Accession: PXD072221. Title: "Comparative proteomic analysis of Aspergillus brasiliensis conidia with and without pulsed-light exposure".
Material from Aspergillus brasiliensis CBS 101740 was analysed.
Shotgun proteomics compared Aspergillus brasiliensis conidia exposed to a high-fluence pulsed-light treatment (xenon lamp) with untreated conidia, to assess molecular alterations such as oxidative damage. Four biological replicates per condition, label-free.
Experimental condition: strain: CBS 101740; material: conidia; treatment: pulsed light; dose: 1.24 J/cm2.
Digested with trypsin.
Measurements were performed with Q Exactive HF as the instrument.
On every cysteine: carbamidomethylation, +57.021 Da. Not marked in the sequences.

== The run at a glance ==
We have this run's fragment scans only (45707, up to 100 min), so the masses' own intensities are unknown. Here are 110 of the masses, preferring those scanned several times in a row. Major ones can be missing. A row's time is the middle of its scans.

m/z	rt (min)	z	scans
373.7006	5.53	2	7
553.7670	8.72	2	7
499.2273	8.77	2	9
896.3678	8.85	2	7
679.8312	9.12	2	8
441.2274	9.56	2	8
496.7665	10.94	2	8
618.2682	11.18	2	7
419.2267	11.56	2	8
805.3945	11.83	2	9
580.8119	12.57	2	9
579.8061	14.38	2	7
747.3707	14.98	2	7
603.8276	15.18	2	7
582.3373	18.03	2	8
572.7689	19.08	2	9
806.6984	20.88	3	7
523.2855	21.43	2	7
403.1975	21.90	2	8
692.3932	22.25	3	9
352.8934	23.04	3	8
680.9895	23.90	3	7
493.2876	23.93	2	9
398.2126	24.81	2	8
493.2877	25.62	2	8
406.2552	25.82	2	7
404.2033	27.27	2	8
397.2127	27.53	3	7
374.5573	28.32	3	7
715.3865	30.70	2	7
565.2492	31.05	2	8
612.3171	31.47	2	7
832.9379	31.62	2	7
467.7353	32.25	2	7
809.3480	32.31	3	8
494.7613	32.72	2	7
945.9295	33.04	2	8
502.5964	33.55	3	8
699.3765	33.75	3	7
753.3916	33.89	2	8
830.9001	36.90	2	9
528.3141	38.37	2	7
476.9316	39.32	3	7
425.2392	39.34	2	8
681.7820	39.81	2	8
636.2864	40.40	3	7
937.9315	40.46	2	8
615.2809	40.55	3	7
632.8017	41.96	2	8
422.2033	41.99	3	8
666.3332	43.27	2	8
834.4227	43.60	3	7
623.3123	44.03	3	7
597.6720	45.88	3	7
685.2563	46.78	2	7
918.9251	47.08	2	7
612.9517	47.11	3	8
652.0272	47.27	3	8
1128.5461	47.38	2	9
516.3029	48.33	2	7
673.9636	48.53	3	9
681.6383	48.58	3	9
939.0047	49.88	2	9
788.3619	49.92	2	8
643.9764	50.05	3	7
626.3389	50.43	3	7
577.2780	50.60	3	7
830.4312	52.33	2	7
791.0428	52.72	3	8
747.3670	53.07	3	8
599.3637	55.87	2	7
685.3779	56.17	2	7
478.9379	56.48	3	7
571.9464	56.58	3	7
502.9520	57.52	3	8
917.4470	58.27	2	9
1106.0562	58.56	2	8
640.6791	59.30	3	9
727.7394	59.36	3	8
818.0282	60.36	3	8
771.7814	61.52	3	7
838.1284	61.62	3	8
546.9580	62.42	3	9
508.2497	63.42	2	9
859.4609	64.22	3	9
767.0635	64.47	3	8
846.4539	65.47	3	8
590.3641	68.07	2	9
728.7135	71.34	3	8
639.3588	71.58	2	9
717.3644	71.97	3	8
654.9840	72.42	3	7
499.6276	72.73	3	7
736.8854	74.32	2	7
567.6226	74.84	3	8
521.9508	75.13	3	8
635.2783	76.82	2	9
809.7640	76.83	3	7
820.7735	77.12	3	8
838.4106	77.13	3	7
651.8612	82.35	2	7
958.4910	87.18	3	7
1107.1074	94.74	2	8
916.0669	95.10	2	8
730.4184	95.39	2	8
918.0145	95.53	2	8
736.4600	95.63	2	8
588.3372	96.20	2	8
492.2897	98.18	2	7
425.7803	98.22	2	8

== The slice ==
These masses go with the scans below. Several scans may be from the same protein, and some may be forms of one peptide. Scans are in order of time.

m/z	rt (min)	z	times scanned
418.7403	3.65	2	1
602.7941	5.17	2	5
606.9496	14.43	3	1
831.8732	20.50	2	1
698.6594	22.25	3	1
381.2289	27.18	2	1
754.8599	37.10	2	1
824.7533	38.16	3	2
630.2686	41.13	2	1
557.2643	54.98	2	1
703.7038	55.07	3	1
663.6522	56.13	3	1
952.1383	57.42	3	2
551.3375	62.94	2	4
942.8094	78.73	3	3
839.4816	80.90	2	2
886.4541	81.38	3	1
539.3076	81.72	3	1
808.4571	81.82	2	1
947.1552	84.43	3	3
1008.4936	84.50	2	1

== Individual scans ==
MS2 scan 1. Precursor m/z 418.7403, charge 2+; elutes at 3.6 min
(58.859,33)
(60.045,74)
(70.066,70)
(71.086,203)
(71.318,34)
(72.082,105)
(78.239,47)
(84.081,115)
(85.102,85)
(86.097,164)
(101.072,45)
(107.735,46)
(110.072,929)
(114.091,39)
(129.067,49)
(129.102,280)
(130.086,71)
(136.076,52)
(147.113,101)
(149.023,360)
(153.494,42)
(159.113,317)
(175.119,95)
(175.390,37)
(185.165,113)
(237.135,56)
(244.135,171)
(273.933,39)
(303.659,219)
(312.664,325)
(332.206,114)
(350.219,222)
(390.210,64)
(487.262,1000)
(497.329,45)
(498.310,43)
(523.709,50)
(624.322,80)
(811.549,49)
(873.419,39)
Possible peptides:
1. LVHPASGR, 95%
Protein: Adenylate kinase (ADK1, A0A1L9UN09)
Ion assignments:
- y1 +R, 175.119
- y4 +ASG, 390.210
- y5 +P, 487.262
- y5 2+, 244.135
- y6 +H, 624.322
- y6 2+, 312.664
- b3 +LVH, 350.219
- y6-H2O 2+, 303.659
- b3-H2O, 332.206
- a2, 185.165
- int VH, 237.135
- Imm-S, 60.045
- Imm-P, 70.066
- Imm-V, 72.082
- Imm-L/I, 86.097
- Imm-H, 110.072

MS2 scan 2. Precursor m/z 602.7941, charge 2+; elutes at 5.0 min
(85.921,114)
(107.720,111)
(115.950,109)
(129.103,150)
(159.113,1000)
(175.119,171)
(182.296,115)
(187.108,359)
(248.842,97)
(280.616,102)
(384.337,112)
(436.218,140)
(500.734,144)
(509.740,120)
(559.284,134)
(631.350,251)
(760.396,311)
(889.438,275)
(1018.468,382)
Possible peptides:
1. SVEEEAKQER, 99%
Protein: Probable endonuclease LCL3 (ASPBRDRAFT_124683, A0A1L9ULF2)
Ion assignments:
- y1 +R, 175.119
- y5, 631.350
- y6 +E, 760.396
- y7 +E, 889.438
- y8 +E, 1018.468
- y8 2+, 509.740
- y9 2+ +V, 559.284
- b2 +SV, 187.108
- y7-H2O 2+, 436.218
- y8-H2O 2+, 500.734
- a2, 159.113

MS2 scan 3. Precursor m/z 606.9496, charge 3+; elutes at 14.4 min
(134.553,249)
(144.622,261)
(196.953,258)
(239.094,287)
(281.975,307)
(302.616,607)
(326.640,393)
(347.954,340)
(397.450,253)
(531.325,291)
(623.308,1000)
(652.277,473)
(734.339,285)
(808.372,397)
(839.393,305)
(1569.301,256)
Possible peptides:
1. RHNEDVGTATDPSTYR, 90%
Protein: Lactoylglutathione lyase (ASPBRDRAFT_190969, A0A1L9V154)
Ion assignments:
- y5, 623.308
- y7 +TD, 839.393
- b5, 652.277
- b5 2+, 326.640
- b7 +VG, 808.372

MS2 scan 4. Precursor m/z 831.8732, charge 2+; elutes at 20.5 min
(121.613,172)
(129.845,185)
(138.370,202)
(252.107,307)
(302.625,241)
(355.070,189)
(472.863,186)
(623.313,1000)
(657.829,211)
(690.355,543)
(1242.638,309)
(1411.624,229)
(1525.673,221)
Possible peptides:
1. HNEDVGTATDPSTYR, 60%
Protein: Lactoylglutathione lyase (ASPBRDRAFT_190969, A0A1L9V154), if the peptide is right
Ion assignments:
- y5, 623.313
- y13, 1411.624
- y14 +N, 1525.673
- b2 +HN, 252.107

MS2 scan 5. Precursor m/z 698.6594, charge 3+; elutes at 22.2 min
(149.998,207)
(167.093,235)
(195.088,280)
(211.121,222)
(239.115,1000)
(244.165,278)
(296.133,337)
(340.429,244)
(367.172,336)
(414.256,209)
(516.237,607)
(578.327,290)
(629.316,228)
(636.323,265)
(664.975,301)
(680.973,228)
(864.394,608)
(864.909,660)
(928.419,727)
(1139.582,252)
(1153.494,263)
Possible peptides:
1. THGAPEDDERHVGDLGNFK, 90%
Protein: Superoxide dismutase [Cu-Zn] (ASPBRDRAFT_54311, A0A1L9UL68)
Ion assignments:
- y5, 578.327
- y11 2+, 636.323
- y15 2+, 864.394
- y17 2+ +GA, 928.419
- y18 3+ +H, 664.975
- b2 +TH, 239.115
- b3 +G, 296.133
- b4 +A, 367.172
- a2, 211.121
- int HG-CO, 167.093
- int HG, 195.088

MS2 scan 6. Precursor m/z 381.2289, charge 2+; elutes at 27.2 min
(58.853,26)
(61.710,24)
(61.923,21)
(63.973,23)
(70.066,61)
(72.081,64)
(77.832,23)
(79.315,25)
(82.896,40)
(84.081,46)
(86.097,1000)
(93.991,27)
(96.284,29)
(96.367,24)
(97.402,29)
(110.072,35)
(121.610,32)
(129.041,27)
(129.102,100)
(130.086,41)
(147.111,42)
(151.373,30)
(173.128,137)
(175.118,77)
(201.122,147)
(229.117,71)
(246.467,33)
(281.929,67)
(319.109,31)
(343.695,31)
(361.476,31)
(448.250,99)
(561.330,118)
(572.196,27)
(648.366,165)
Possible peptides:
1. ISLSSVR, 65%
Protein: Probable endonuclease LCL3 (ASPBRDRAFT_124683, A0A1L9ULF2), if the peptide is right
Ion assignments:
- y1 +R, 175.118
- y4 +SSV, 448.250
- y5 +L, 561.330
- y6 +S, 648.366
- b2 +IS, 201.122
- a2, 173.128
- Imm-V, 72.081
- Imm-L/I, 86.097

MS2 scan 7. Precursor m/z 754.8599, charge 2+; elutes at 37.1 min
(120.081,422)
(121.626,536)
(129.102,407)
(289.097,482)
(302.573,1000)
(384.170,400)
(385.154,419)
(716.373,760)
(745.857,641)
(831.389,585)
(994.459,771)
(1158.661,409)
Possible peptides:
1. QCLLYDSTAPNAR, 90%
Protein: DUF1264 domain-containing protein (ASPBRDRAFT_190645, A0A1L9V0H0)
Ion assignments:
- y7, 716.373
- y8 +D, 831.389
- y9 +Y, 994.459
- b2 +QC, 289.097
- b3-H2O, 384.170
- b3-NH3, 385.154
- prec-H2O 2+, 745.857

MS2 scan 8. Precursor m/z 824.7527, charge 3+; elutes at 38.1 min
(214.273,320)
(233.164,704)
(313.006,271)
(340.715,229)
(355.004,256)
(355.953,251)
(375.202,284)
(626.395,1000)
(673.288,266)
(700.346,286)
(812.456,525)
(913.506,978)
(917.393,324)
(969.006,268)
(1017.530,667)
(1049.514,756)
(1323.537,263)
Possible peptides:
1. IFNPPKEEM[Oxidation]KDDVTGEPLIQR, 60%
Protein: Adenylate kinase (ADK1, A0A1L9UN09), if the peptide is right
Ion assignments:
- y5, 626.395
- y7 +GE, 812.456
- y8 +T, 913.506
- y18 2+, 1049.514
- b3 +IFN, 375.202
- a2, 233.164

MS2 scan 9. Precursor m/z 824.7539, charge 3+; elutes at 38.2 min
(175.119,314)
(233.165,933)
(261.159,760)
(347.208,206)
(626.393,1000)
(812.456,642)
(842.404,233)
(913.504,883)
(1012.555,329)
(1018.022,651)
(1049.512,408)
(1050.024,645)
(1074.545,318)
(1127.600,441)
Possible peptides:
1. IFNPPKEEM[Oxidation]KDDVTGEPLIQR, 90%
Protein: Adenylate kinase (ADK1, A0A1L9UN09)
Ion assignments:
- y1 +R, 175.119
- y5, 626.393
- y7 +GE, 812.456
- y8 +T, 913.504
- y10 +DV, 1127.600
- y18 2+, 1049.512
- b2 +IF, 261.159
- a2, 233.165
- a3, 347.208

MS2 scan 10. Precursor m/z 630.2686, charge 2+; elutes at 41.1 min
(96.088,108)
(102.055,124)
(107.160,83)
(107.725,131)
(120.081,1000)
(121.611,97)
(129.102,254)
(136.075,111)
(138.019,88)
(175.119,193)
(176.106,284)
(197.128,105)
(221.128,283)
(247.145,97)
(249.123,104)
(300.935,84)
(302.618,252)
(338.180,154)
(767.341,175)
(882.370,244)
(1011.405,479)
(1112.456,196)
Possible peptides:
1. FTEDNEWYR, 99%
Protein: Probable endonuclease LCL3 (ASPBRDRAFT_124683, A0A1L9ULF2)
Ion assignments:
- y1 +R, 175.119
- y2 +Y, 338.180
- y5 +NEW, 767.341
- y6 +D, 882.370
- y7 +E, 1011.405
- y8 +T, 1112.456
- b2 +FT, 249.123
- a2, 221.128
- Imm-E, 102.055
- Imm-F, 120.081
- Imm-Y, 136.075

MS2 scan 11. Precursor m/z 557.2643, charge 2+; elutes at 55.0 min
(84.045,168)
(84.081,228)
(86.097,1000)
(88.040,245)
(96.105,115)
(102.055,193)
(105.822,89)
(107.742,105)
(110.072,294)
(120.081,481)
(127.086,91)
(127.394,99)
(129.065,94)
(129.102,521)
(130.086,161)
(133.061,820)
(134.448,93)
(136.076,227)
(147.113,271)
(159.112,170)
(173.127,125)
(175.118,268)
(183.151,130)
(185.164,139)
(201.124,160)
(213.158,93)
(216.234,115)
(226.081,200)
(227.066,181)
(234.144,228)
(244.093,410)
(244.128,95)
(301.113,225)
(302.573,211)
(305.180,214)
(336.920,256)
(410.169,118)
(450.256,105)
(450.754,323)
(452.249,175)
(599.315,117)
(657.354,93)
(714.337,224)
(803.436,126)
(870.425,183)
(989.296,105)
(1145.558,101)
Possible peptides:
1. DQGVDFFASK, 99%
Protein: Malate dehydrogenase (ASPBRDRAFT_29325, A0A1L9ULA4)
Ion assignments:
- y1 +K, 147.113
- y2 +S, 234.144
- y3 +A, 305.180
- y4 +F, 452.249
- y5 +F, 599.315
- y6 +D, 714.337
- y8 +GV, 870.425
- b2 +DQ, 244.093
- b3 +G, 301.113
- y1-H2O, 129.102
- y1-NH3, 130.086
- b2-H2O, 226.081
- b2-NH3, 227.066
- a1, 88.040
- int DFF, 410.169
- Imm-Q-NH3, 84.045
- Imm-K-NH3, 84.081
- Imm-F, 120.081

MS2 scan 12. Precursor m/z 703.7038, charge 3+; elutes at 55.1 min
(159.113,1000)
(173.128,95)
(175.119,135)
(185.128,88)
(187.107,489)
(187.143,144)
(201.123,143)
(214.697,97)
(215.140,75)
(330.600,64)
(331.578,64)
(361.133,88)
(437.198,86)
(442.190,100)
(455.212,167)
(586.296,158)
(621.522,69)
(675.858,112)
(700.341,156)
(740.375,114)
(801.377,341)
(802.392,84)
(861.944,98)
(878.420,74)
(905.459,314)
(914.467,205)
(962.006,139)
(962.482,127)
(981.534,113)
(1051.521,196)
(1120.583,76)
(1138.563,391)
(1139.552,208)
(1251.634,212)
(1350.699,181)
Possible peptides:
1. SVLSGDTVVLSHITNPGQER, 99%
Protein: Probable endonuclease LCL3 (ASPBRDRAFT_124683, A0A1L9ULF2)
Ion assignments:
- y1 +R, 175.119
- y5, 586.296
- y6 +N, 700.341
- y7 +T, 801.377
- y8 +I, 914.467
- y9 +H, 1051.521
- y10 +S, 1138.563
- y11 +L, 1251.634
- y12 +V, 1350.699
- y12 2+, 675.858
- y16 2+, 861.944
- y17 2+ +S, 905.459
- y18 2+ +L, 962.006
- b2 +SV, 187.107
- a2, 159.113
- int LS-CO, 173.128
- int IT-CO, 187.143
- int LS, 201.123
- int IT, 215.140
- int SGDT, 361.133

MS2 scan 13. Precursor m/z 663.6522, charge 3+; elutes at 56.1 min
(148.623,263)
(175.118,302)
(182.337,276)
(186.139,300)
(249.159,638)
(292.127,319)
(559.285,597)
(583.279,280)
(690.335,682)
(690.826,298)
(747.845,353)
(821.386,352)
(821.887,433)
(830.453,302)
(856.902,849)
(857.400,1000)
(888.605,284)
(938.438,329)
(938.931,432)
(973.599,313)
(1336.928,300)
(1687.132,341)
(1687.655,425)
Possible peptides:
1. IYAFDFDAETGNISNRR, 90%
Protein: SMP-30/Gluconolactonase/LRE-like region domain-containing protein (ASPBRDRAFT_126893, A0A1L9UHL3)
Ion assignments:
- y1 +R, 175.118
- y10 2+, 559.285
- y12 2+ +FD, 690.335
- y13 2+ +D, 747.845
- y14 2+ +F, 821.386
- y15 2+ +A, 856.902
- y16 2+ +Y, 938.438
- a2, 249.159
- y14 2+ isotope, 821.887
- y15 2+ isotope, 857.400

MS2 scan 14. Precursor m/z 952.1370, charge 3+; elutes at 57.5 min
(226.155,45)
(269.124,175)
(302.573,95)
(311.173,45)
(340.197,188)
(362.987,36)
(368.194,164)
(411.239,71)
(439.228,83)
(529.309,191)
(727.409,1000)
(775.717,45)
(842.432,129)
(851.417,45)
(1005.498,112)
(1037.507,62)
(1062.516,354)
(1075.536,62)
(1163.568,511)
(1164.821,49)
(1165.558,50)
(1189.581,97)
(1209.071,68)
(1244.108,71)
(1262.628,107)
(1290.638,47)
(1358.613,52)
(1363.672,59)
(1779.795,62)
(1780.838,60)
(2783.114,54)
Possible peptides:
1. GGPGVAADLSHINTNSTVTGYDPTPSGLR, 99%
Protein: Malate dehydrogenase (ASPBRDRAFT_29325, A0A1L9ULA4)
Ion assignments:
- y5, 529.309
- y7 +PT, 727.409
- y8 +D, 842.432
- y9 +Y, 1005.498
- y10 +G, 1062.516
- y11 +T, 1163.568
- y12 +V, 1262.628
- y13 +T, 1363.672
- y24 2+, 1244.108
- b4, 269.124
- b5 +V, 368.194
- b6 +A, 439.228
- b12, 1075.536
- b13 +N, 1189.581
- b14 +T, 1290.638
- a5, 340.197

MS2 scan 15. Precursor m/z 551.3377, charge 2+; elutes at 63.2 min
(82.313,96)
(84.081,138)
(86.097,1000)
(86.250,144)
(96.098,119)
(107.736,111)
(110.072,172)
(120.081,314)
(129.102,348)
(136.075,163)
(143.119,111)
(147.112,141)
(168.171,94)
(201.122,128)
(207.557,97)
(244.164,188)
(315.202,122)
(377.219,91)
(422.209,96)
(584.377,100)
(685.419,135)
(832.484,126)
Possible peptides:
1. VGIFTGLVAPK, 99%
Protein: Probable endonuclease LCL3 (ASPBRDRAFT_124683, A0A1L9ULF2)
Ion assignments:
- y1 +K, 147.112
- y2 +P, 244.164
- y3 +A, 315.202
- y6 +GLV, 584.377
- y7 +T, 685.419
- y8 +F, 832.484
- a2, 129.102
- Imm-K-NH3, 84.081
- Imm-L/I, 86.097
- Imm-F, 120.081

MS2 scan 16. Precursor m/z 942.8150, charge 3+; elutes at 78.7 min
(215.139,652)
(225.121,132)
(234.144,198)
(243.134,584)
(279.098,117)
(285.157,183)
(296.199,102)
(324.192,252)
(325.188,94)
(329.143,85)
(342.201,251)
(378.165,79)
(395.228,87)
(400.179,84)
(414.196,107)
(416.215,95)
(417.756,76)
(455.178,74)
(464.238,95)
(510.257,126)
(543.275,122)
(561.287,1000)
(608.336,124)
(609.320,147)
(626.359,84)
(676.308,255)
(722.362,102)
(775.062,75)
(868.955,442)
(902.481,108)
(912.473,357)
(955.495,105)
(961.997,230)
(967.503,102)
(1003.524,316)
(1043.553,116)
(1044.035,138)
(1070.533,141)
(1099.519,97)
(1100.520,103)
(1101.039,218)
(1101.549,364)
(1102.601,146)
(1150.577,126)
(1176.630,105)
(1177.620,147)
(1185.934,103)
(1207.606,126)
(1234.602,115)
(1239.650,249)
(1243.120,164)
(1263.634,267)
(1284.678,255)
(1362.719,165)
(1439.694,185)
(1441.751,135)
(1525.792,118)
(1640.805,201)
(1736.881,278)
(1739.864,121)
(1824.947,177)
Possible peptides:
1. ELVANVDYVSPEGTLHVTLLDPTESK, 99%
Protein: Probable endonuclease LCL3 (ASPBRDRAFT_124683, A0A1L9ULF2)
Ion assignments:
- y2 +SK, 234.144
- y4 +TE, 464.238
- y5 +P, 561.287
- y6 +D, 676.308
- y8 +LL, 902.481
- y10 +VT, 1102.601
- y11 +H, 1239.650
- y16, 1736.881
- y16 2+, 868.955
- y18 2+ +VS, 961.997
- y19 2+ +Y, 1043.553
- y20 2+ +D, 1101.039
- y21 2+ +V, 1150.577
- y22 2+ +N, 1207.606
- y23 2+ +A, 1243.120
- b2 +EL, 243.134
- b3 +V, 342.201
- b6 +ANV, 626.359
- b9 +DYV, 1003.524
- b17 2+, 912.473
- y5-H2O, 543.275
- y23-NH3 2+, 1234.602
- b2-H2O, 225.121
- b3-H2O, 324.192
- b4-H2O, 395.228
- b5-NH3, 510.257
- b6-H2O, 608.336
- b6-NH3, 609.320
- a2, 215.139
- int DY, 279.098
- int VAN, 285.157
- int NVD, 329.143
- int VDY, 378.165
- int ANVD, 400.179
- y20 2+ isotope, 1101.549

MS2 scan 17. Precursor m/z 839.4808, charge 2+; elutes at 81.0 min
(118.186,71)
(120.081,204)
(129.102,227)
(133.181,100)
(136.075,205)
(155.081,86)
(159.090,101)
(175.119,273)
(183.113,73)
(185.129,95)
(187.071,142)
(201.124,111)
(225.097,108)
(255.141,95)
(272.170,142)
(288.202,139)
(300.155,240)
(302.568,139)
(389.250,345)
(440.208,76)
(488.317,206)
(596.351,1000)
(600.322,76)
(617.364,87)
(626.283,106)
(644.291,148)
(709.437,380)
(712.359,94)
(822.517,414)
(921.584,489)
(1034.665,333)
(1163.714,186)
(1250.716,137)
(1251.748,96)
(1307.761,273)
Possible peptides:
1. DALAGSEIVLIPAGVPR, 99%
Protein: Malate dehydrogenase (ASPBRDRAFT_29325, A0A1L9ULA4)
Ion assignments:
- y1 +R, 175.119
- y2 +P, 272.170
- y6, 596.351
- y7 +I, 709.437
- y8 +L, 822.517
- y9 +V, 921.584
- y10 +I, 1034.665
- y11 +E, 1163.714
- y13 +GS, 1307.761
- b2 +DA, 187.071
- b3 +L, 300.155
- b7, 644.291
- y2-NH3, 255.141
- y12-NH3 2+, 617.364
- b7-H2O, 626.283
- int AL, 185.129

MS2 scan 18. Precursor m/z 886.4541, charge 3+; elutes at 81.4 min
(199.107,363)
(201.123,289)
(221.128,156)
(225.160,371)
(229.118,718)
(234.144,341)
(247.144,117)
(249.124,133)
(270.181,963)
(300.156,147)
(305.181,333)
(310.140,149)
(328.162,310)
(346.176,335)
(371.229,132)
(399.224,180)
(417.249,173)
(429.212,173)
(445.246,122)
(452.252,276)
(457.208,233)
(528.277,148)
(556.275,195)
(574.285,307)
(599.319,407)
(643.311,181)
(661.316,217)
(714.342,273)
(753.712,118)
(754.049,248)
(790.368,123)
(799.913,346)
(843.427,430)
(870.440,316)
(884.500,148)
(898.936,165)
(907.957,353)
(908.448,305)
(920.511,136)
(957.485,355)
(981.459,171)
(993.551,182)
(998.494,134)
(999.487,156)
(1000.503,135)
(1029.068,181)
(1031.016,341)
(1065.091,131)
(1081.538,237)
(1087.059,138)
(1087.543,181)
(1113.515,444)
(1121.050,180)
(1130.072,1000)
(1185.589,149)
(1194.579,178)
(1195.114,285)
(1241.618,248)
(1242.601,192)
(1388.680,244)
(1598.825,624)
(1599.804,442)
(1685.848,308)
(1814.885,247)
Relative to scan 11, this peptide measures about 1543.83 Da heavier. Recurring here: that scan's y2, y3, y4, y5, y6 and y8.
Possible peptides:
1. GIVEPTFVESPLFKDQGVDFFASK, 99%
Protein: Malate dehydrogenase (ASPBRDRAFT_29325, A0A1L9ULA4)
Ion assignments:
- y2 +SK, 234.144
- y3 +A, 305.181
- y4 +F, 452.252
- y5 +F, 599.319
- y6 +D, 714.342
- y8 +GV, 870.440
- y9 +Q, 998.494
- y10 +D, 1113.515
- y11 +K, 1241.618
- y12 +F, 1388.680
- y14 +PL, 1598.825
- y14 2+, 799.913
- y15 +S, 1685.848
- y15 2+, 843.427
- y16 +E, 1814.885
- y16 2+, 907.957
- y17 2+ +V, 957.485
- y18 2+ +F, 1031.016
- y19 2+ +T, 1081.538
- y20 2+ +P, 1130.072
- y21 2+ +E, 1194.579
- b3 +GIV, 270.181
- b4 +E, 399.224
- y9-NH3, 981.459
- y16-H2O 2+, 898.936
- y20-H2O 2+, 1121.050
- y21-H2O 2+, 1185.589
- a4, 371.229
- int PT, 199.107
- int VE-CO, 201.123
- int TF-CO, 221.128
- int VE, 229.118
- int FV, 247.144
- int TF, 249.124
- int PTF, 346.176
- int KDQG, 429.212
- int PTFV, 445.246
- int PTFVE, 574.285
- int PTFVES, 661.316

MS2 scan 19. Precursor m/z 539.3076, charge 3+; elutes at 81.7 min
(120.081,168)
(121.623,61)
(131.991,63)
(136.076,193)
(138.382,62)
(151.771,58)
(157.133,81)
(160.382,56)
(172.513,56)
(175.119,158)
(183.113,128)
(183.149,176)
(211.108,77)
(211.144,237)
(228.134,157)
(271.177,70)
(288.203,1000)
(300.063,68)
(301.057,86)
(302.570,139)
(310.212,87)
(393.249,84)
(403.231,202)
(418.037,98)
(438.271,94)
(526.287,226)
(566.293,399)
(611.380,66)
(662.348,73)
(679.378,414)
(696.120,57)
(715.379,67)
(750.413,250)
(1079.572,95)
Possible peptides:
1. LNPLVTDLALYDIR, 99%
Protein: Malate dehydrogenase (ASPBRDRAFT_29325, A0A1L9ULA4)
Ion assignments:
- y1 +R, 175.119
- y2 +I, 288.203
- y3 +D, 403.231
- y4 +Y, 566.293
- y5 +L, 679.378
- y6 +A, 750.413
- y9 +TDL, 1079.572
- b2 +LN, 228.134
- b4 +PL, 438.271
- y2-NH3, 271.177
- y5-NH3, 662.348
- b2-NH3, 211.108
- int PL-CO, 183.149
- int PL, 211.144
- int PLV, 310.212
- int PLVTD, 526.287
- Imm-Y, 136.076

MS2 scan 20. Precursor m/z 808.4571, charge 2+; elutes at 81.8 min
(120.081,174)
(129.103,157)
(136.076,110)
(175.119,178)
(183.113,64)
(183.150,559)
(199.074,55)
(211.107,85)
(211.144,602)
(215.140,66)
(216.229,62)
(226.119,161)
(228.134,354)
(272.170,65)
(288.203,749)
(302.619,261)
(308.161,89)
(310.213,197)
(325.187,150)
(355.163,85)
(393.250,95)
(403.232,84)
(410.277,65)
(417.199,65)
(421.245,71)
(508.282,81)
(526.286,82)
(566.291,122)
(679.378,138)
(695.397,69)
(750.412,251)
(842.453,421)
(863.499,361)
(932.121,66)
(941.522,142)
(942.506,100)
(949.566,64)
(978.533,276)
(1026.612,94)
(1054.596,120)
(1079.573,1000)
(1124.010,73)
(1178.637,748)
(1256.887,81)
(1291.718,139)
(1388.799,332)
The same neutral mass as scan 19, in a different charge state and at about the same time. Shared peaks include scan 19's b2, y1, y2, y3, y4, y5, y6 and y9.
Possible peptides:
1. LNPLVTDLALYDIR, 99%
Protein: Malate dehydrogenase (ASPBRDRAFT_29325, A0A1L9ULA4)
Ion assignments:
- y1 +R, 175.119
- y2 +I, 288.203
- y3 +D, 403.232
- y4 +Y, 566.291
- y5 +L, 679.378
- y6 +A, 750.412
- y7 +L, 863.499
- y8 +D, 978.533
- y9 +T, 1079.573
- y10 +V, 1178.637
- y11 +L, 1291.718
- b2 +LN, 228.134
- b3 +P, 325.187
- b2-NH3, 211.107
- b3-NH3, 308.161
- b4-NH3, 421.245
- int PL-CO, 183.150
- int PL, 211.144
- int PLV, 310.213
- int PLVTD, 526.286
- Imm-Y, 136.076

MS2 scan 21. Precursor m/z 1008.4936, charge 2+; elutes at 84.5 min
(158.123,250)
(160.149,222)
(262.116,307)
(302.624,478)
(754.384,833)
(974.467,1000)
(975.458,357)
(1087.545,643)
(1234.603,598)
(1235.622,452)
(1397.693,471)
Possible peptides:
1. DAGFNLYFLGYPAANPER with an M+1 precursor, 90%
Protein: Lactoylglutathione lyase (ASPBRDRAFT_190969, A0A1L9V154)
Ion assignments:
- y7, 754.384
- y9 +GY, 974.467
- y10 +L, 1087.545
- y11 +F, 1234.603
- y12 +Y, 1397.693
- int FN, 262.116

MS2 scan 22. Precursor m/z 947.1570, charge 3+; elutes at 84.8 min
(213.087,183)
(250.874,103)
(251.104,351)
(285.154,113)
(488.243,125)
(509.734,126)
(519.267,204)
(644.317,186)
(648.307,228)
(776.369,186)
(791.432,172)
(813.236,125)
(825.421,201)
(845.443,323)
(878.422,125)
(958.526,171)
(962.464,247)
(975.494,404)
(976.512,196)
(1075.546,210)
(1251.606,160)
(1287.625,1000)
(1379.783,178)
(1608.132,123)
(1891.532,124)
Possible peptides:
1. DYGTIKLPTFDVSLPDISVQEGWTR with an M+2 precursor, 90%
Protein: Probable endonuclease LCL3 (ASPBRDRAFT_124683, A0A1L9ULF2)
Ion assignments:
- y4, 519.267
- y5 +E, 648.307
- y6 +Q, 776.369
- y8 +SV, 962.464
- y9 +I, 1075.546
- y11 +PD, 1287.625
- y11 2+, 644.317
- y17 2+, 975.494
- b7, 791.432
- b11, 1251.606
- a2, 251.104
- int PD, 213.087

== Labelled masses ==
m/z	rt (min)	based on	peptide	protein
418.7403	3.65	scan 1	LVHPASGR	ADK1
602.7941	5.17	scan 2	SVEEEAKQER	Probable endonuclease LCL3 (A0A1L9ULF2)
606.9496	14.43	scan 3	RHNEDVGTATDPSTYR	Lactoylglutathione lyase (A0A1L9V154)
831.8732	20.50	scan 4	HNEDVGTATDPSTYR (uncertain)	Lactoylglutathione lyase (A0A1L9V154), if the peptide is right
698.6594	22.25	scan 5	THGAPEDDERHVGDLGNFK	Superoxide dismutase [Cu-Zn] (A0A1L9UL68)
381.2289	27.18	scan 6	ISLSSVR (uncertain)	Probable endonuclease LCL3 (A0A1L9ULF2), if the peptide is right
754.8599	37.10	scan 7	QCLLYDSTAPNAR	DUF1264 domain-containing protein (A0A1L9V0H0)
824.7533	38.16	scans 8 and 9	IFNPPKEEM[Oxidation]KDDVTGEPLIQR	ADK1
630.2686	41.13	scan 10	FTEDNEWYR	Probable endonuclease LCL3 (A0A1L9ULF2)
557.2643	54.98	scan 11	DQGVDFFASK	Malate dehydrogenase (A0A1L9ULA4)
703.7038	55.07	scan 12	SVLSGDTVVLSHITNPGQER	Probable endonuclease LCL3 (A0A1L9ULF2)
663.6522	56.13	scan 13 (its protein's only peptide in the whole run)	IYAFDFDAETGNISNRR	SMP-30/Gluconolactonase/LRE-like region domain-containing protein (A0A1L9UHL3) (rests on one peptide)
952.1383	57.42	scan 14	GGPGVAADLSHINTNSTVTGYDPTPSGLR	Malate dehydrogenase (A0A1L9ULA4)
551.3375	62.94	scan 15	VGIFTGLVAPK	Probable endonuclease LCL3 (A0A1L9ULF2)
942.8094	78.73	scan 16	ELVANVDYVSPEGTLHVTLLDPTESK	Probable endonuclease LCL3 (A0A1L9ULF2)
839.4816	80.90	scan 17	DALAGSEIVLIPAGVPR	Malate dehydrogenase (A0A1L9ULA4)
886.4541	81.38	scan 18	GIVEPTFVESPLFKDQGVDFFASK	Malate dehydrogenase (A0A1L9ULA4)
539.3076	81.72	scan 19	LNPLVTDLALYDIR	Malate dehydrogenase (A0A1L9ULA4)
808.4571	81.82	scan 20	LNPLVTDLALYDIR	Malate dehydrogenase (A0A1L9ULA4)
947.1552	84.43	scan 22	DYGTIKLPTFDVSLPDISVQEGWTR with an M+2 precursor	Probable endonuclease LCL3 (A0A1L9ULF2)
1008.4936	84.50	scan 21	DAGFNLYFLGYPAANPER with an M+1 precursor	Lactoylglutathione lyase (A0A1L9V154)

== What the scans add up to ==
- Scans 1 and 9: 2 peptides of Adenylate kinase (ADK1, A0A1L9UN09). These scans cover residues 171-178 and 183-203 of its 258 residues. Scan 8 may belong here too.
- Scans 2, 10, 12, 15, 16 and 22: 6 peptides of Probable endonuclease LCL3 (ASPBRDRAFT_124683, A0A1L9ULF2). These scans cover residues 9-28, 80-104, 304-314, 711-719, 799-824 and 862-871 of its 883 residues. Scan 6 may belong here too.
- Scans 3 and 21: 2 peptides of Lactoylglutathione lyase (ASPBRDRAFT_190969, A0A1L9V154). These scans cover residues 150-165 and 199-216 of its 318 residues. Scan 4 may belong here too.
- Scans 11, 14, 17, 18, 19 and 20: 5 peptides of Malate dehydrogenase (ASPBRDRAFT_29325, A0A1L9ULA4). These scans cover residues 45-104 and 270-293 of its 340 residues.